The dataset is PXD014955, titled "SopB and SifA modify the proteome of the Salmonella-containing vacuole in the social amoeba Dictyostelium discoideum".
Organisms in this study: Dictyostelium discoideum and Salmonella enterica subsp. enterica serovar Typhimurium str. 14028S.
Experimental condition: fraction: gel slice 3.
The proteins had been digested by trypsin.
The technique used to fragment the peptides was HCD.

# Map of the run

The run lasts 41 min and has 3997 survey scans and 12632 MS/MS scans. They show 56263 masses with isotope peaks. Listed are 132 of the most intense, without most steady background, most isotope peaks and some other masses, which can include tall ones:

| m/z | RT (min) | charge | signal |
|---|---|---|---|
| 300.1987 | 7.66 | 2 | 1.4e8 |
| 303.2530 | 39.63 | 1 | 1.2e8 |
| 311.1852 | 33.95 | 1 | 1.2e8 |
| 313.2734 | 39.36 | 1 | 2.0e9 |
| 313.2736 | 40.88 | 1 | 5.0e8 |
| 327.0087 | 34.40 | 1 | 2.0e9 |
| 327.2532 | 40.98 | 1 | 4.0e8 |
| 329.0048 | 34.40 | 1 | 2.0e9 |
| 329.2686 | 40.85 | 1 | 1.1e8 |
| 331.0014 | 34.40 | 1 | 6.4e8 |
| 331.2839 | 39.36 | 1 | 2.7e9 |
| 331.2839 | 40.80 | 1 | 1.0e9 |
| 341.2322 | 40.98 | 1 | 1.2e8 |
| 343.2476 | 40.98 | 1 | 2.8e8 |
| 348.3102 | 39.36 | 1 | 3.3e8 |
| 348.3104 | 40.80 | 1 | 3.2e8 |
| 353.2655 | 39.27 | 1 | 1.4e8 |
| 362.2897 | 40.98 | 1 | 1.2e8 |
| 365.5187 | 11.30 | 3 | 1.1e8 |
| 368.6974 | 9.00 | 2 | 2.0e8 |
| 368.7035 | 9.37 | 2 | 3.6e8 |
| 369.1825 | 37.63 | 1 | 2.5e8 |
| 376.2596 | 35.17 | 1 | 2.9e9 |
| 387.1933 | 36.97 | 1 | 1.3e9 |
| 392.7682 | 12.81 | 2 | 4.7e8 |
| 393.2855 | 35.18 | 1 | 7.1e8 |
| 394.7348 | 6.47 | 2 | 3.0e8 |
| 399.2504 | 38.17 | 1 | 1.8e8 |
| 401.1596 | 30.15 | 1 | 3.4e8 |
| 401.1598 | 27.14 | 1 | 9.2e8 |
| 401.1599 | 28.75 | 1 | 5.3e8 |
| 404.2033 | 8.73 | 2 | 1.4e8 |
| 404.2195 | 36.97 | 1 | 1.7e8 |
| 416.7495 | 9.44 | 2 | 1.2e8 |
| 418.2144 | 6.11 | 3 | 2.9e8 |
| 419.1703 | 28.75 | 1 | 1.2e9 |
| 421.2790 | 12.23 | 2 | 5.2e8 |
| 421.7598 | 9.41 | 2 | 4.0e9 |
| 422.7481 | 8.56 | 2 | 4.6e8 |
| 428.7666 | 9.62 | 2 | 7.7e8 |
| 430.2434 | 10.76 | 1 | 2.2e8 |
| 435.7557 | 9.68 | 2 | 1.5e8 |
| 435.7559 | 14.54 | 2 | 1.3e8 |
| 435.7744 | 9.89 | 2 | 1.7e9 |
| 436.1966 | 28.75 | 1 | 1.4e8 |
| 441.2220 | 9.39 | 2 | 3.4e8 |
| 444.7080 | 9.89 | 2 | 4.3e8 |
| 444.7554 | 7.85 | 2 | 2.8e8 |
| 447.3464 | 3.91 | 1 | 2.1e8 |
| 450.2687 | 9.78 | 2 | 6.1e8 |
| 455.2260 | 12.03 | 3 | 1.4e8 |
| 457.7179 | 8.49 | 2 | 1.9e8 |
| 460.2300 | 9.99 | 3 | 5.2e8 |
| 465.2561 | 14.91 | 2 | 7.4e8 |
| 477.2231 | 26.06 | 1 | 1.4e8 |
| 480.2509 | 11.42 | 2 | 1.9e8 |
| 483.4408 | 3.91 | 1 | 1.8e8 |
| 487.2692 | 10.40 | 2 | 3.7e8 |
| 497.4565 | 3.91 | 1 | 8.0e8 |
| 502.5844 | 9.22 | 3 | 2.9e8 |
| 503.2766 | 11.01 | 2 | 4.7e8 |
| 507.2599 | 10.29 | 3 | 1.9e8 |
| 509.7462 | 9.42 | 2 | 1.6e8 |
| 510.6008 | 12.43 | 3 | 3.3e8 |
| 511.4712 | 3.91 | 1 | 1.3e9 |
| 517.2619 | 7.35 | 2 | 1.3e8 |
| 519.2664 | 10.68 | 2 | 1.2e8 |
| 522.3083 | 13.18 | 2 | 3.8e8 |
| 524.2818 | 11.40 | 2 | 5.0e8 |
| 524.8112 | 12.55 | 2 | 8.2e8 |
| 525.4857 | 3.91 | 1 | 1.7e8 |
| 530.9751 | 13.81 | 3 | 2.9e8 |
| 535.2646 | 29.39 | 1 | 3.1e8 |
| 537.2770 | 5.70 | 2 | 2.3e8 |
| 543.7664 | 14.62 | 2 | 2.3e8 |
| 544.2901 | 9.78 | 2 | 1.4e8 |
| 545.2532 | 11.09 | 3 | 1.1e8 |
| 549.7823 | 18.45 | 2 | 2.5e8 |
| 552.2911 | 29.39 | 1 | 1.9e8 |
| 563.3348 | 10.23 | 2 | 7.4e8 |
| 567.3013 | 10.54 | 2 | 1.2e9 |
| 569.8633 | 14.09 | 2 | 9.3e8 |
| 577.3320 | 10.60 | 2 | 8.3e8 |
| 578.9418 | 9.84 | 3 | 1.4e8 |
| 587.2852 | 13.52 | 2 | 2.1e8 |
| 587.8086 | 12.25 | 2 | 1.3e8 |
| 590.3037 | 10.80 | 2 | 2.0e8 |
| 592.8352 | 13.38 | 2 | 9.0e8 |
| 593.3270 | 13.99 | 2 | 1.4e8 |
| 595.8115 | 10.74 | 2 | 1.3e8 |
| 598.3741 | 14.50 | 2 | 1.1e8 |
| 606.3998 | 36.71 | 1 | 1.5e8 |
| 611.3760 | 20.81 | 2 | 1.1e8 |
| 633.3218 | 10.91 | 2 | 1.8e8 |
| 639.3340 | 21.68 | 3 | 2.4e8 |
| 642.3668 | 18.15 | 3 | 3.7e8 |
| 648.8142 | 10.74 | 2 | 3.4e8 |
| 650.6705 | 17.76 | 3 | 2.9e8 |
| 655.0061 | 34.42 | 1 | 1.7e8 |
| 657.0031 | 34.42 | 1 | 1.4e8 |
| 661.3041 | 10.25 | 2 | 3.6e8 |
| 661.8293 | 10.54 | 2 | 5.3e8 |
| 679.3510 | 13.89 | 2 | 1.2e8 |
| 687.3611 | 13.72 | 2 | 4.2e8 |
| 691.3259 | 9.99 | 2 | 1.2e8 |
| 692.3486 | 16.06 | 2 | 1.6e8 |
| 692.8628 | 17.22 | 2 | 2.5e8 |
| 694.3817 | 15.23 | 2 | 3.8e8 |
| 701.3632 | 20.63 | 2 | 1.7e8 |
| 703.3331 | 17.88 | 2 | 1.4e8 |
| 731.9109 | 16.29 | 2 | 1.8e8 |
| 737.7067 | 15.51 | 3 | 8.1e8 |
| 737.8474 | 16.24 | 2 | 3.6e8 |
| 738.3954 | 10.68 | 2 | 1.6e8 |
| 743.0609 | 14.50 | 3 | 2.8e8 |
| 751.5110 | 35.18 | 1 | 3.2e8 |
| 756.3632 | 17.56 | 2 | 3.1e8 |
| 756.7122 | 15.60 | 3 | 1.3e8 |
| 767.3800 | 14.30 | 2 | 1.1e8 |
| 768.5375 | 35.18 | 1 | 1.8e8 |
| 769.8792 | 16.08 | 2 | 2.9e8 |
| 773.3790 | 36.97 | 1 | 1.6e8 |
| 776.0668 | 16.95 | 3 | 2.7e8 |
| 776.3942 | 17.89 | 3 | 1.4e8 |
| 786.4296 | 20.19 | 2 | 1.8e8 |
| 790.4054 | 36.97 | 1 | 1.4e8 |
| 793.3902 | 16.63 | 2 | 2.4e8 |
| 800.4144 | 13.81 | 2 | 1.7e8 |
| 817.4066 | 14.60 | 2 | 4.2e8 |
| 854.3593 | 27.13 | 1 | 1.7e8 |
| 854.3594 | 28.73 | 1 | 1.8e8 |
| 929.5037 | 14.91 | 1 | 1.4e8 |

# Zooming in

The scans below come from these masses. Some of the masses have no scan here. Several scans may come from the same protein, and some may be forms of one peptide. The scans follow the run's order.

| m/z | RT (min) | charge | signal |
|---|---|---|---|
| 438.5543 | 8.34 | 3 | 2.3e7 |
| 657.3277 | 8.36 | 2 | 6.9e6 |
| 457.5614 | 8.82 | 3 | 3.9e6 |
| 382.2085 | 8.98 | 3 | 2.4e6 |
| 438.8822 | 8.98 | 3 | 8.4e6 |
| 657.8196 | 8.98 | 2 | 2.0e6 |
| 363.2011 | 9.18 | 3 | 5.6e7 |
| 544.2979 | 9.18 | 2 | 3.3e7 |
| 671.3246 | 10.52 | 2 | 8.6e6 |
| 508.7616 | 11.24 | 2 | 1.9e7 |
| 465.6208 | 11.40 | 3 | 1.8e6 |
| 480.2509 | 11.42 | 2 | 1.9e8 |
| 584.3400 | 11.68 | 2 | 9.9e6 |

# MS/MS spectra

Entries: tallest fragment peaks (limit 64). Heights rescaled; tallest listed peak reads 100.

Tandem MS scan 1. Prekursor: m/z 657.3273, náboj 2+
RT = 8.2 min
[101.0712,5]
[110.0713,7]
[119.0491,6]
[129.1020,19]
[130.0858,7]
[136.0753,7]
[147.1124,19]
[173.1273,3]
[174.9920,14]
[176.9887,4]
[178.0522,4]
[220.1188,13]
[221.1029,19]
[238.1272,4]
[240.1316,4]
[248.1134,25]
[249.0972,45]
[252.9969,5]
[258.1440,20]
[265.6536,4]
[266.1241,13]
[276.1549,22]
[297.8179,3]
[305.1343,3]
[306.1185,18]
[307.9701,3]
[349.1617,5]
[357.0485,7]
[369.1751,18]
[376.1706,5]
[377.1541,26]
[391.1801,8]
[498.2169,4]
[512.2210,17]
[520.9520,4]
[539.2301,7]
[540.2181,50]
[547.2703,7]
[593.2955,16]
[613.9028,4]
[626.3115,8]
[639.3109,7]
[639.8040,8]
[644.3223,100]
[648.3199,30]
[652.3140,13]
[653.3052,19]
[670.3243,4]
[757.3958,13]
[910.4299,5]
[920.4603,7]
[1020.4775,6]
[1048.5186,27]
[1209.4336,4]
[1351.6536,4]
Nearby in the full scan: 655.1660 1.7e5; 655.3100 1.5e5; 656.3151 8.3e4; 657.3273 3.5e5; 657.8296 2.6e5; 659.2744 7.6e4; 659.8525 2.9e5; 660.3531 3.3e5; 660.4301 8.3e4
Ranking:
#1 QHGAYLPGVDEK (prob. 99%)
Source protein: Major vault protein alpha (mvpA, P34118)
Assigned peaks:
  147.1124 y_1
  276.1549 y_2
  391.1801 y_3
  547.2703 y_5
  644.3223 y_6
  757.3958 y_7
  920.4603 y_8
  1048.5186 y_10
  593.2955 y_11^2+
  266.1241 b_2
  670.3243 b_6
  129.1020 y_1-H2O
  130.0858 y_1-NH3
  258.1440 y_2-H2O
  626.3115 y_6-H2O
  248.1134 b_2-H2O
  249.0972 b_2-NH3
  305.1343 b_3-H2O
  306.1185 b_3-NH3
  376.1706 b_4-H2O
  377.1541 b_4-NH3
  539.2301 b_5-H2O
  540.2181 b_5-NH3
  652.3140 b_6-H2O
  653.3052 b_6-NH3
  1020.4775 b_10-H2O
  101.0712 a_1
  238.1272 a_2
  648.3199 precursor-H2O^2+
  369.1751 int(PGVD)
  498.2169 int(PGVDE)
  110.0713 imm H
  136.0753 imm Y

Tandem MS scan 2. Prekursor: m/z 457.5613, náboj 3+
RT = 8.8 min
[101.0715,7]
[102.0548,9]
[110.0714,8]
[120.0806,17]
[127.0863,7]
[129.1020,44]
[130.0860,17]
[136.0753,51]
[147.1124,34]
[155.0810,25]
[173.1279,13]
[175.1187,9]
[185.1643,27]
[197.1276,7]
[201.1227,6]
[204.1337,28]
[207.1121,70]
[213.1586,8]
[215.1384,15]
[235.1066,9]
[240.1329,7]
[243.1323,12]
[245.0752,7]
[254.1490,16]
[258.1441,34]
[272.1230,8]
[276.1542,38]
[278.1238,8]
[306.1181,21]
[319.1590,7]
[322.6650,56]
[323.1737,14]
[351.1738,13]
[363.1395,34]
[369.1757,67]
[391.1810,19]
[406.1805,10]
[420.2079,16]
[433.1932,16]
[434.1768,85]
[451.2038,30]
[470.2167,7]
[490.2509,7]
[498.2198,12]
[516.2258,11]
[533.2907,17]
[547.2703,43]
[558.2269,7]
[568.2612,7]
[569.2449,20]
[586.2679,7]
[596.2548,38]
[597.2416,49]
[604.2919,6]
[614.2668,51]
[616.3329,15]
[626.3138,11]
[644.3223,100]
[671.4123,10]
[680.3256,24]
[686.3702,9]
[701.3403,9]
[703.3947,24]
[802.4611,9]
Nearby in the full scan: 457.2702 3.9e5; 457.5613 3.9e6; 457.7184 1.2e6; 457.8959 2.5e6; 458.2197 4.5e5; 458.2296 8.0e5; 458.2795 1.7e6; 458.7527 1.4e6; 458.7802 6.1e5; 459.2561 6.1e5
Relative to scan 1, this peptide measures about 57.02 Da heavier. Recurring here: that scan's y_1, y_2, y_3, y_5 and y_6.
Ranking:
#1 QH[+57.0215]GAYLPGVDEK (prob. 55%)
#2 [+57.0215]-QHGAYLPGVDEK (prob. 20%)
The peaks do not settle the modification site.
Source protein: Major vault protein alpha (mvpA, P34118), if the peptide is right
Assigned peaks, assuming the first:
  147.1124 y_1
  276.1542 y_2
  391.1810 y_3
  490.2509 y_4
  547.2703 y_5
  644.3223 y_6
  322.6650 y_6^2+
  451.2038 b_4
  614.2668 b_5
  129.1020 y_1-H2O
  130.0860 y_1-NH3
  258.1441 y_2-H2O
  626.3138 y_6-H2O
  306.1181 b_2-NH3
  363.1395 b_3-NH3
  433.1932 b_4-H2O
  434.1768 b_4-NH3
  596.2548 b_5-H2O
  597.2416 b_5-NH3
  101.0715 a_1
  586.2679 a_5
  127.0863 int(PG-CO)
  155.0810 int(PG)
  207.1121 int(AY-CO)
  235.1066 int(AY)
  245.0752 int(DE)
  254.1490 int(PGV)
  272.1230 int(GVD)
  369.1757 int(PGVD)
  498.2198 int(PGVDE)
  102.0548 imm E
  110.0714 imm H
  136.0753 imm Y

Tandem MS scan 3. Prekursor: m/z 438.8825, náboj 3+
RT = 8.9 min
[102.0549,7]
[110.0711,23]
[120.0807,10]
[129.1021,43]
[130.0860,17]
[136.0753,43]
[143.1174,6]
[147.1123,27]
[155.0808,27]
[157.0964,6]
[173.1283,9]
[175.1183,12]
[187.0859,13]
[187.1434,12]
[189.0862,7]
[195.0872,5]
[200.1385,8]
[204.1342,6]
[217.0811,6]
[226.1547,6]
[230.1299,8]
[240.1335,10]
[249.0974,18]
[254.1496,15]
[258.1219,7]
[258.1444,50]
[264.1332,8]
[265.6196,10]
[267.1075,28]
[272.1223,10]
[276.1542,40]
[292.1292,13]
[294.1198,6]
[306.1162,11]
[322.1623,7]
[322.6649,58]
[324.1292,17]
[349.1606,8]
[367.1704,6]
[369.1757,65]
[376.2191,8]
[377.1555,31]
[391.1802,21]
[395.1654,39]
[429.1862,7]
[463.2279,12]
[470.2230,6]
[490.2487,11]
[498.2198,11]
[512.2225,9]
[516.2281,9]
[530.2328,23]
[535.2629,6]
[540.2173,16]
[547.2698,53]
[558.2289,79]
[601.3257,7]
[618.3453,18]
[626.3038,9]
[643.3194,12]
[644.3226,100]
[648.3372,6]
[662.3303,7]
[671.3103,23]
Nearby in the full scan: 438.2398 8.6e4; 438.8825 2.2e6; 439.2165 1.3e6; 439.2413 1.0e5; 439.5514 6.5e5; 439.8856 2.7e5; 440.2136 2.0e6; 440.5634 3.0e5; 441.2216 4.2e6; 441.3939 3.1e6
Relative to scan 1, this peptide measures about 0.99 Da heavier. The peaks in common include that scan's y_1, y_2, y_3, y_5 and y_6. Moved by the same mass: scan 1's b_2 to 267.1075, b_6 to 671.3103.
Ranking:
#1 Q[+0.9840]HGAYLPGVDEK (prob. 99%)
Source protein: Major vault protein alpha (mvpA, P34118)
Assigned peaks:
  147.1123 y_1
  276.1542 y_2
  391.1802 y_3
  490.2487 y_4
  547.2698 y_5
  644.3226 y_6
  322.6649 y_6^2+
  267.1075 b_2
  324.1292 b_3
  395.1654 b_4
  558.2289 b_5
  671.3103 b_6
  129.1021 y_1-H2O
  130.0860 y_1-NH3
  258.1444 y_2-H2O
  187.0859 y_3-H2O^2+
  249.0974 b_2-H2O
  306.1162 b_3-H2O
  377.1555 b_4-H2O
  540.2173 b_5-H2O
  102.0549 a_1
  367.1704 a_4
  530.2328 a_5
  643.3194 a_6
  155.0808 int(PG)
  157.0964 int(GV)
  195.0872 int(HG)
  254.1496 int(PGV)
  272.1223 int(GVD)
  292.1292 int(GAY)
  369.1757 int(PGVD)
  429.1862 int(HGAY)
  498.2198 int(PGVDE)
  110.0711 imm H
  136.0753 imm Y

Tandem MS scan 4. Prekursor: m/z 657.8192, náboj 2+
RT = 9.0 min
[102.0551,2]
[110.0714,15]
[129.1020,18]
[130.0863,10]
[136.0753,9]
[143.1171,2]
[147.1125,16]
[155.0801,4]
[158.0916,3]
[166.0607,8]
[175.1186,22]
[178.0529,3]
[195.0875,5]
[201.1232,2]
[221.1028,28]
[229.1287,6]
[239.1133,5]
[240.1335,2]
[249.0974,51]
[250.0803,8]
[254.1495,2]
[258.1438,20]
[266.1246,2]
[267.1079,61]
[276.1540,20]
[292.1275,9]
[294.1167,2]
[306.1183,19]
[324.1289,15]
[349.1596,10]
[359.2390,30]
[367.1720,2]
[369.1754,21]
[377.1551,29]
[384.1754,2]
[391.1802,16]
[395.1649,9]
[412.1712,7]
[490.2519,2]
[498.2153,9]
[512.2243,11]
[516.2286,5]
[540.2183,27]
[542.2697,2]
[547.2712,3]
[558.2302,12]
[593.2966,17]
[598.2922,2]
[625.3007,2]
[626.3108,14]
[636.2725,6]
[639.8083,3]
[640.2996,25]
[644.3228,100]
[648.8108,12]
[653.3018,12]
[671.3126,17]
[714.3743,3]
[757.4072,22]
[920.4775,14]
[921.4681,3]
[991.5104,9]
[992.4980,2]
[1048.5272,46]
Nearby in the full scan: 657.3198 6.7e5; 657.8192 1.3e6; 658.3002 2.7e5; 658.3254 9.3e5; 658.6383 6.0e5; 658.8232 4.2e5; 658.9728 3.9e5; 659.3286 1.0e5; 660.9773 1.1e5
The same neutral mass as scan 3, in a different charge state and at about the same time. The peaks in common include that scan's b_5, b_6, y_1, y_2, y_3, y_4, y_5 and y_6.
Ranking:
#1 Q[+0.9840]HGAYLPGVDEK (prob. 99%)
Source protein: Major vault protein alpha (mvpA, P34118)
Assigned peaks:
  147.1125 y_1
  276.1540 y_2
  391.1802 y_3
  490.2519 y_4
  547.2712 y_5
  644.3228 y_6
  757.4072 y_7
  920.4775 y_8
  991.5104 y_9
  1048.5272 y_10
  593.2966 y_11^2+
  267.1079 b_2
  324.1289 b_3
  395.1649 b_4
  558.2302 b_5
  671.3126 b_6
  129.1020 y_1-H2O
  130.0863 y_1-NH3
  258.1438 y_2-H2O
  626.3108 y_6-H2O
  249.0974 b_2-H2O
  250.0803 b_2-NH3
  306.1183 b_3-H2O
  377.1551 b_4-H2O
  540.2183 b_5-H2O
  653.3018 b_6-H2O
  102.0551 a_1
  239.1133 a_2
  367.1720 a_4
  648.8108 precursor-H2O^2+
  155.0801 int(PG)
  195.0875 int(HG)
  254.1495 int(PGV)
  266.1246 int(HGA)
  292.1275 int(GAY)
  369.1754 int(PGVD)
  498.2153 int(PGVDE)
  110.0714 imm H
  136.0753 imm Y

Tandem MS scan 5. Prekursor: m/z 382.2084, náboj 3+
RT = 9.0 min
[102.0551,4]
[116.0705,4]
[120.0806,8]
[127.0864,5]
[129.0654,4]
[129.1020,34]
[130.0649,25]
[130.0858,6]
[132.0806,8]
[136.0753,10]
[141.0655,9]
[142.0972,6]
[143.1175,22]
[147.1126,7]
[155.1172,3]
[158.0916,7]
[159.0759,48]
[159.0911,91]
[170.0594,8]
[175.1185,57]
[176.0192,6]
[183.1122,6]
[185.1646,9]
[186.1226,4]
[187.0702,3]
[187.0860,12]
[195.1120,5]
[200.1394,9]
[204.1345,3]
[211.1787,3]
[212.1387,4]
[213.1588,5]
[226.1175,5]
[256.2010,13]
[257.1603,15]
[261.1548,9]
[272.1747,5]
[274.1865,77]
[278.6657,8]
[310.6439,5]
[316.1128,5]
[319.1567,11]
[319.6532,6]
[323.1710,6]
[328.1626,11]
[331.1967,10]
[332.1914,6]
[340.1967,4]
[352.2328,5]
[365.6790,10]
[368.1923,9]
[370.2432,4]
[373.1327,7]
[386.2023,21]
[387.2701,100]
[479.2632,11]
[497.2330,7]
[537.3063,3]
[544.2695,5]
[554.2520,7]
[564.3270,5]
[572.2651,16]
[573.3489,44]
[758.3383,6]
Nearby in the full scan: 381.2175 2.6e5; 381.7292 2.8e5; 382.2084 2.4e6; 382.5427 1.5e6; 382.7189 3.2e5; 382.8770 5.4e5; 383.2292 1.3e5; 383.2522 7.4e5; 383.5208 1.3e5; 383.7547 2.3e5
Ranking:
#1 KAGEE[+57.0215]WLVR (prob. 75%)
Source protein: Major vault protein alpha (mvpA, P34118), if the peptide is right
Assigned peaks:
  175.1185 y_1
  274.1865 y_2
  387.2701 y_3
  573.3489 y_4
  200.1394 b_2
  257.1603 b_3
  386.2023 b_4
  572.2651 b_5
  758.3383 b_6
  158.0916 y_1-NH3
  370.2432 y_3-NH3
  278.6657 y_4-NH3^2+
  183.1122 b_2-NH3
  120.0806 b_3-H2O^2+
  368.1923 b_4-H2O
  554.2520 b_5-H2O
  544.2695 a_5
  129.0654 int(AG)
  159.0759 int(GE-CO)
  185.1646 int(LV-CO)
  187.0702 int(GE)
  213.1588 int(LV)
  316.1128 int(EE[+57.0215])
  373.1327 int(GEE[+57.0215])
  102.0551 imm E
  159.0911 imm W

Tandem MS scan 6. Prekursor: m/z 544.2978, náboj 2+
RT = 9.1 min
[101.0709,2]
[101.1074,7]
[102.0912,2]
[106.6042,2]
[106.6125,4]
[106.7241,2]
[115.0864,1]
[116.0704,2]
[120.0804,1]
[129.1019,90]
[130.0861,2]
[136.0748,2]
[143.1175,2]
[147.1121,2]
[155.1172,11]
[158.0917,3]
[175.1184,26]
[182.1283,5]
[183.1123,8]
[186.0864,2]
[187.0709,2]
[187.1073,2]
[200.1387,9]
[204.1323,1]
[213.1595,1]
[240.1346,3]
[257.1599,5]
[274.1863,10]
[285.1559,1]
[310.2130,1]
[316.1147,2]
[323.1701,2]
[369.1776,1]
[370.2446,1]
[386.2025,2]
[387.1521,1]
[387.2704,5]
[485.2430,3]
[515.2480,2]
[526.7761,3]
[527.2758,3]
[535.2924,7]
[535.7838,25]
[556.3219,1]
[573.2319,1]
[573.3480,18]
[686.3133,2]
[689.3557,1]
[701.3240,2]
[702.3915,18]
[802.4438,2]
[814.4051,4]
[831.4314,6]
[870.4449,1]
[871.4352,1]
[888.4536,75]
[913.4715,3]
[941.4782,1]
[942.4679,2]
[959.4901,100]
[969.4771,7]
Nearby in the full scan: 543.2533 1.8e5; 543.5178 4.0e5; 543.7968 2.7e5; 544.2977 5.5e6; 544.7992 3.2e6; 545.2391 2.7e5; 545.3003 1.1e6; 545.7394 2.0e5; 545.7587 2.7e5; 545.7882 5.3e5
Ranking:
#1 KAGEEWLVR (prob. 99%)
Source protein: Major vault protein alpha (mvpA, P34118)
Assigned peaks:
  175.1184 y_1
  274.1863 y_2
  387.2704 y_3
  573.3480 y_4
  702.3915 y_5
  831.4314 y_6
  888.4536 y_7
  959.4901 y_8
  200.1387 b_2
  257.1599 b_3
  386.2025 b_4
  515.2480 b_5
  701.3240 b_6
  814.4051 b_7
  913.4715 b_8
  158.0917 y_1-NH3
  370.2446 y_3-NH3
  556.3219 y_4-NH3
  870.4449 y_7-H2O
  871.4352 y_7-NH3
  941.4782 y_8-H2O
  942.4679 y_8-NH3
  182.1283 b_2-H2O
  183.1123 b_2-NH3
  240.1346 b_3-NH3
  369.1776 b_4-NH3
  101.1074 a_1
  535.2924 precursor-H2O^2+
  535.7838 precursor-NH3^2+
  187.0709 int(GE)
  213.1595 int(LV)
  316.1147 int(GEE)
  387.1521 int(AGEE)

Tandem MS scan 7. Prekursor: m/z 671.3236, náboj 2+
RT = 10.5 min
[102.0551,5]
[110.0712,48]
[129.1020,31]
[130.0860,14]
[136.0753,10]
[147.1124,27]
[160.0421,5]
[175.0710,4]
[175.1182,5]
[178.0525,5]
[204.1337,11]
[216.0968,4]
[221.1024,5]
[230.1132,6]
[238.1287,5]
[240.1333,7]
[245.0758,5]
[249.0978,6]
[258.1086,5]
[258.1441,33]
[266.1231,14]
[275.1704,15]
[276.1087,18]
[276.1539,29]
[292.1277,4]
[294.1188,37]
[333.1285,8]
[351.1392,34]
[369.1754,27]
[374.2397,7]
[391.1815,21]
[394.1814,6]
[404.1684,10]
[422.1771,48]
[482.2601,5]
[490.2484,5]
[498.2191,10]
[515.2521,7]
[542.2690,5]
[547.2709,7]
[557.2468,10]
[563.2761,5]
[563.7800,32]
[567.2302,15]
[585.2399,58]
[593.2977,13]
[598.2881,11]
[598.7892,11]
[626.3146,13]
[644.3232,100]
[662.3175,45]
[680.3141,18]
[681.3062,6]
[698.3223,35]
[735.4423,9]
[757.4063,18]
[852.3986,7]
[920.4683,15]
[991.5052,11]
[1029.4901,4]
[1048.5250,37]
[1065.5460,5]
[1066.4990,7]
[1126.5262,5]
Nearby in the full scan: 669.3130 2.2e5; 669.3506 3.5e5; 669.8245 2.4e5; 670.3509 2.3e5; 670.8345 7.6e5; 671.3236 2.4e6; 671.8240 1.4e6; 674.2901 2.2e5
Against scan 1, this peptide measures about 27.99 Da heavier. Recurring here: scan 1's y_2, y_3, y_5, y_6, y_7, y_8, y_10 and y_11^2+. Shifted by that mass: that scan's b_2 to 294.1188, b_6 to 698.3223.
Ranking:
#1 [+27.9949]-QHGAYLPGVDEK (prob. 90%)
Source protein: Major vault protein alpha (mvpA, P34118)
Assigned peaks:
  147.1124 y_1
  276.1539 y_2
  391.1815 y_3
  490.2484 y_4
  547.2709 y_5
  644.3232 y_6
  757.4063 y_7
  920.4683 y_8
  991.5052 y_9
  1048.5250 y_10
  593.2977 y_11^2+
  294.1188 b_2
  351.1392 b_3
  422.1771 b_4
  585.2399 b_5
  698.3223 b_6
  852.3986 b_8
  1066.4990 b_10
  129.1020 y_1-H2O
  130.0860 y_1-NH3
  258.1441 y_2-H2O
  626.3146 y_6-H2O
  276.1087 b_2-H2O
  333.1285 b_3-H2O
  404.1684 b_4-H2O
  567.2302 b_5-H2O
  680.3141 b_6-H2O
  266.1231 a_2
  394.1814 a_4
  557.2468 a_5
  662.3175 precursor-H2O^2+
  245.0758 int(DE)
  292.1277 int(GAY)
  369.1754 int(PGVD)
  498.2191 int(PGVDE)
  102.0551 imm E
  110.0712 imm H
  136.0753 imm Y

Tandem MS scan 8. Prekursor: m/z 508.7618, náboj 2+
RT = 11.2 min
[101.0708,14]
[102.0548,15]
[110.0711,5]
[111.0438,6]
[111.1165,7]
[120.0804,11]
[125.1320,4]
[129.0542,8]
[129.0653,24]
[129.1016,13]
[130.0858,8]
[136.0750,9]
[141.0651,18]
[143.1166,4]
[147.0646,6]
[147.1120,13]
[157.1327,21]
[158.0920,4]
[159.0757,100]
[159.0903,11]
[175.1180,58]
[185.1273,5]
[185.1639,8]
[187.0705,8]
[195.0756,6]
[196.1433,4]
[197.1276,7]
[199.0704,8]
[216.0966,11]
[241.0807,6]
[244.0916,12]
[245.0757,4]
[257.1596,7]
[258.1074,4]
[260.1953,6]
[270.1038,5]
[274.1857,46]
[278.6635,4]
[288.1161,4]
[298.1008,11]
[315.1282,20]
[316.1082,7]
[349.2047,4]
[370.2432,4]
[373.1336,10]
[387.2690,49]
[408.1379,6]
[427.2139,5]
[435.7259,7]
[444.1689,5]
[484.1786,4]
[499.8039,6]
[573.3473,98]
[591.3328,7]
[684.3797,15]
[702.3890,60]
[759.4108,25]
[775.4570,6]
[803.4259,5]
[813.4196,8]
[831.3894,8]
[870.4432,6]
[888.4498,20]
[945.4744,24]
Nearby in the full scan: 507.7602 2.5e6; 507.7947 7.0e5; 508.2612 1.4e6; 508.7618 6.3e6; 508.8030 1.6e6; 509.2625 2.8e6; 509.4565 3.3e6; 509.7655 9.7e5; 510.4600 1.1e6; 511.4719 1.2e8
Relative to scan 6, this peptide measures about 71.07 Da lighter. Recurring here: that scan's y_1, y_2, y_3, y_4 and y_5. Shifted by that mass: that scan's b_2 to 129.0653, b_4 to 315.1282 (b_3 here), b_5 to 444.1689 (b_4 here).
Ranking:
#1 AGE[+57.0215]EWLVR (prob. 65%)
#2 [+57.0215]-AGEEWLVR (prob. 5%)
The peaks do not settle the modification site.
Source protein: Major vault protein alpha (mvpA, P34118), if the peptide is right
Assigned peaks, assuming the first:
  175.1180 y_1
  274.1857 y_2
  387.2690 y_3
  573.3473 y_4
  702.3890 y_5
  888.4498 y_6
  945.4744 y_7
  129.0653 b_2
  315.1282 b_3
  444.1689 b_4
  158.0920 y_1-NH3
  257.1596 y_2-NH3
  370.2432 y_3-NH3
  278.6635 y_4-NH3^2+
  684.3797 y_5-H2O
  870.4432 y_6-H2O
  435.7259 y_6-H2O^2+
  101.0708 a_2
  216.0966 int(GE[+57.0215]-CO)
  244.0916 int(GE[+57.0215])
  373.1336 int(GE[+57.0215]E)
  102.0548 imm E
  159.0903 imm W

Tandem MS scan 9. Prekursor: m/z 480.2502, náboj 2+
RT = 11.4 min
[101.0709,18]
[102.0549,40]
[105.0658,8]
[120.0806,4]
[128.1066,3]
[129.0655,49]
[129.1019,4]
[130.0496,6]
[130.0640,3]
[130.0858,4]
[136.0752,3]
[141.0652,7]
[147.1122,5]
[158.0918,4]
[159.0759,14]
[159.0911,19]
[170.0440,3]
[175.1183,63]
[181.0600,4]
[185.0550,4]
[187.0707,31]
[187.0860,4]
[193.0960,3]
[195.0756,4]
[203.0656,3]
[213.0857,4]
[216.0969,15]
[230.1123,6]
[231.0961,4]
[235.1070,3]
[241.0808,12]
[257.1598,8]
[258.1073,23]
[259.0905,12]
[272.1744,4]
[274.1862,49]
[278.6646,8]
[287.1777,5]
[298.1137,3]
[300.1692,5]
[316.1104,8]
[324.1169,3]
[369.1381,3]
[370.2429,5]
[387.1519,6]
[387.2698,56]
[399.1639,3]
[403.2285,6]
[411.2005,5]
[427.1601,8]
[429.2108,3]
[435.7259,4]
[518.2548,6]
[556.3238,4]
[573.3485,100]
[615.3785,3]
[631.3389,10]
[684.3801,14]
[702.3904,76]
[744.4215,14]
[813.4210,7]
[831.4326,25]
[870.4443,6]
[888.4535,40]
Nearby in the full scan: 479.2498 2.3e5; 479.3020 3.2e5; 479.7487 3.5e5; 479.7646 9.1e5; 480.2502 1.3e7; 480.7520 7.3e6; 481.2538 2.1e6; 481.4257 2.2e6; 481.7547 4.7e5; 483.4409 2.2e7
Compared with scan 6, the neutral mass is about 128.10 Da lighter. The peaks in common include scan 6's y_1, y_2, y_3, y_4, y_5, y_6 and y_7. Shifted by that mass: that scan's b_3 to 129.0655 (b_2 here), b_4 to 258.1073 (b_3 here), b_5 to 387.1519 (b_4 here).
Ranking:
#1 AGEEWLVR (prob. 99%)
Source protein: Major vault protein alpha (mvpA, P34118)
Assigned peaks:
  175.1183 y_1
  274.1862 y_2
  387.2698 y_3
  573.3485 y_4
  287.1777 y_4^2+
  702.3904 y_5
  831.4326 y_6
  888.4535 y_7
  129.0655 b_2
  258.1073 b_3
  387.1519 b_4
  158.0918 y_1-NH3
  257.1598 y_2-NH3
  370.2429 y_3-NH3
  556.3238 y_4-NH3
  278.6646 y_4-NH3^2+
  684.3801 y_5-H2O
  813.4210 y_6-H2O
  870.4443 y_7-H2O
  435.7259 y_7-H2O^2+
  369.1381 b_4-H2O
  101.0709 a_2
  230.1123 a_3
  159.0759 int(GE-CO)
  187.0707 int(GE)
  231.0961 int(EE-CO)
  241.0808 int(EE-H2O)
  259.0905 int(EE)
  272.1744 int(WL-CO)
  300.1692 int(WL)
  316.1104 int(GEE)
  411.2005 int(EWL-H2O)
  429.2108 int(EWL)
  102.0549 imm E
  159.0911 imm W

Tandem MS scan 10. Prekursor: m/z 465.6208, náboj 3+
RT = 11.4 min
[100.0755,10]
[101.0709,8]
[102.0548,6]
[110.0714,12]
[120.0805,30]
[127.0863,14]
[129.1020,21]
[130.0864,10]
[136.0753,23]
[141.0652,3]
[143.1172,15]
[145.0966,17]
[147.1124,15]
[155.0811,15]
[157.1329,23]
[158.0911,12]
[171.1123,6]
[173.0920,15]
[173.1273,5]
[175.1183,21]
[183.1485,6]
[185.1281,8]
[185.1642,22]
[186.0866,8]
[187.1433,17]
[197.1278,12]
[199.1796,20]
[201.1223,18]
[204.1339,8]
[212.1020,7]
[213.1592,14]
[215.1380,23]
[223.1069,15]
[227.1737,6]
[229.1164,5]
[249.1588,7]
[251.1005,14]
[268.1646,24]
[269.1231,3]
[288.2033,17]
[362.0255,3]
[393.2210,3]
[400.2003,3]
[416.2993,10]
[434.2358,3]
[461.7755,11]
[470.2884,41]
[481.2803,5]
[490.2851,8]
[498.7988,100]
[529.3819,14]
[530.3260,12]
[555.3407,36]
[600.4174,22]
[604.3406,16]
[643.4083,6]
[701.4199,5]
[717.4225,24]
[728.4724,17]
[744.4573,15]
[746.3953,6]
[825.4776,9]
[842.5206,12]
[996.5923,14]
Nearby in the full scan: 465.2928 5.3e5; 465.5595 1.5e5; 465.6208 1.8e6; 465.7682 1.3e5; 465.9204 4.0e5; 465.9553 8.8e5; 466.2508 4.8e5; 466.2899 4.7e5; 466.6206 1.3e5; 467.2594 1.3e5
Ranking:
#1 ATIIGPNQALKLR (prob. 99%)
Source protein: Major vault protein alpha (mvpA, P34118)
Assigned peaks:
  175.1183 y_1
  288.2033 y_2
  416.2993 y_3
  529.3819 y_4
  600.4174 y_5
  728.4724 y_6
  842.5206 y_7
  470.2884 y_8^2+
  996.5923 y_9
  498.7988 y_9^2+
  555.3407 y_10^2+
  173.0920 b_2
  158.0911 y_1-NH3
  461.7755 y_8-NH3^2+
  490.2851 y_9-NH3^2+
  155.0811 b_2-H2O
  268.1646 b_3-H2O
  145.0966 a_2
  143.1172 int(IG-CO)
  157.1329 int(AL-CO)
  171.1123 int(IG)
  185.1281 int(AL)
  187.1433 int(TI-CO)
  197.1278 int(TI-H2O)
  199.1796 int(II-CO)
  212.1020 int(PN)
  215.1380 int(TI)
  227.1737 int(II)
  269.1231 int(GPN)
  101.0709 imm Q

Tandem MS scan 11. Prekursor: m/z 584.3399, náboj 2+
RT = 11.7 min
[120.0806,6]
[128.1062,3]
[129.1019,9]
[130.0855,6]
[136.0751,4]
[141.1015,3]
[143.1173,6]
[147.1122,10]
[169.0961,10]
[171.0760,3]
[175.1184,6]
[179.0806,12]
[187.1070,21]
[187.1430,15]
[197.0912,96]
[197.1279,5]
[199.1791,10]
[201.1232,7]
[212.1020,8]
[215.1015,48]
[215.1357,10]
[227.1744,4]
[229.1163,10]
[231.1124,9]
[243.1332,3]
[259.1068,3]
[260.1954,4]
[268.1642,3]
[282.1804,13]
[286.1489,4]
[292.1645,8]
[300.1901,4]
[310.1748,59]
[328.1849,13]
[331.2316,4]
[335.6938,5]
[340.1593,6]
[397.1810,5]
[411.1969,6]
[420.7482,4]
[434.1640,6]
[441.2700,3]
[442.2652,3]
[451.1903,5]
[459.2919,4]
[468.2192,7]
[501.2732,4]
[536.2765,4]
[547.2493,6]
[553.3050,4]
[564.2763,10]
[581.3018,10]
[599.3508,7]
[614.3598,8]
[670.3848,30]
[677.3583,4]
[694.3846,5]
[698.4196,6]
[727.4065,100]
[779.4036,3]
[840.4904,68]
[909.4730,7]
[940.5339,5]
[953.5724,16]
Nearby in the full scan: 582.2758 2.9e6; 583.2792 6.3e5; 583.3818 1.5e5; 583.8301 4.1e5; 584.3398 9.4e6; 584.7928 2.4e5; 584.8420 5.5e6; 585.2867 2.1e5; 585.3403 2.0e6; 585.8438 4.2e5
Ranking:
#1 [+42.0106]-ATIIGPNQALK (prob. 80%)
Source protein: Major vault protein alpha (mvpA, P34118), if the peptide is right
Assigned peaks:
  147.1122 y_1
  260.1954 y_2
  331.2316 y_3
  459.2919 y_4
  670.3848 y_6
  335.6938 y_6^2+
  727.4065 y_7
  840.4904 y_8
  420.7482 y_8^2+
  953.5724 y_9
  215.1015 b_2
  328.1849 b_3
  441.2700 b_4
  129.1019 y_1-H2O
  130.0855 y_1-NH3
  442.2652 y_4-NH3
  197.0912 b_2-H2O
  310.1748 b_3-H2O
  187.1070 a_2
  300.1901 a_3
  187.1430 int(TI-CO)
  197.1279 int(TI-H2O)
  199.1791 int(II-CO)
  212.1020 int(PN)
  215.1357 int(TI)
  227.1744 int(II)
  268.1642 int(IGP)
  340.1593 int(PNQ)
  397.1810 int(GPNQ)
  411.1969 int(PNQA)

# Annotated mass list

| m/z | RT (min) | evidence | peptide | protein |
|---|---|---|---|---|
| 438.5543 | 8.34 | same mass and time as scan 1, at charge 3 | QHGAYLPGVDEK | mvpA |
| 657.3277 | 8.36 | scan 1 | QHGAYLPGVDEK | mvpA |
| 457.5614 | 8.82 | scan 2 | QH[+57.0215]GAYLPGVDEK (uncertain) | mvpA, if the peptide is right |
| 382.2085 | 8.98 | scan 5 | KAGEE[+57.0215]WLVR (uncertain) | mvpA, if the peptide is right |
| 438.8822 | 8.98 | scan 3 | Q[+0.9840]HGAYLPGVDEK | mvpA |
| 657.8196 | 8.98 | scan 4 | Q[+0.9840]HGAYLPGVDEK | mvpA |
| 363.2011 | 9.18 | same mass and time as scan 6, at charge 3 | KAGEEWLVR | mvpA |
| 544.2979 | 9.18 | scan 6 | KAGEEWLVR | mvpA |
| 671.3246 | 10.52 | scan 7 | [+27.9949]-QHGAYLPGVDEK | mvpA |
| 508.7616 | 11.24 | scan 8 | AGE[+57.0215]EWLVR (uncertain) | mvpA, if the peptide is right |
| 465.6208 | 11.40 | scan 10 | ATIIGPNQALKLR | mvpA |
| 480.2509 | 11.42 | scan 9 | AGEEWLVR | mvpA |
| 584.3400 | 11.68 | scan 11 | [+42.0106]-ATIIGPNQALK (uncertain) | mvpA, if the peptide is right |

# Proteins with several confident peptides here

- Scans 1, 3, 4, 6, 7, 9 and 10: 4 peptides of Major vault protein alpha (mvpA, P34118). These scans cover residues 164-176 and 190-210 of its 843 residues. Scans 2, 5, 8 and 11 may belong here too.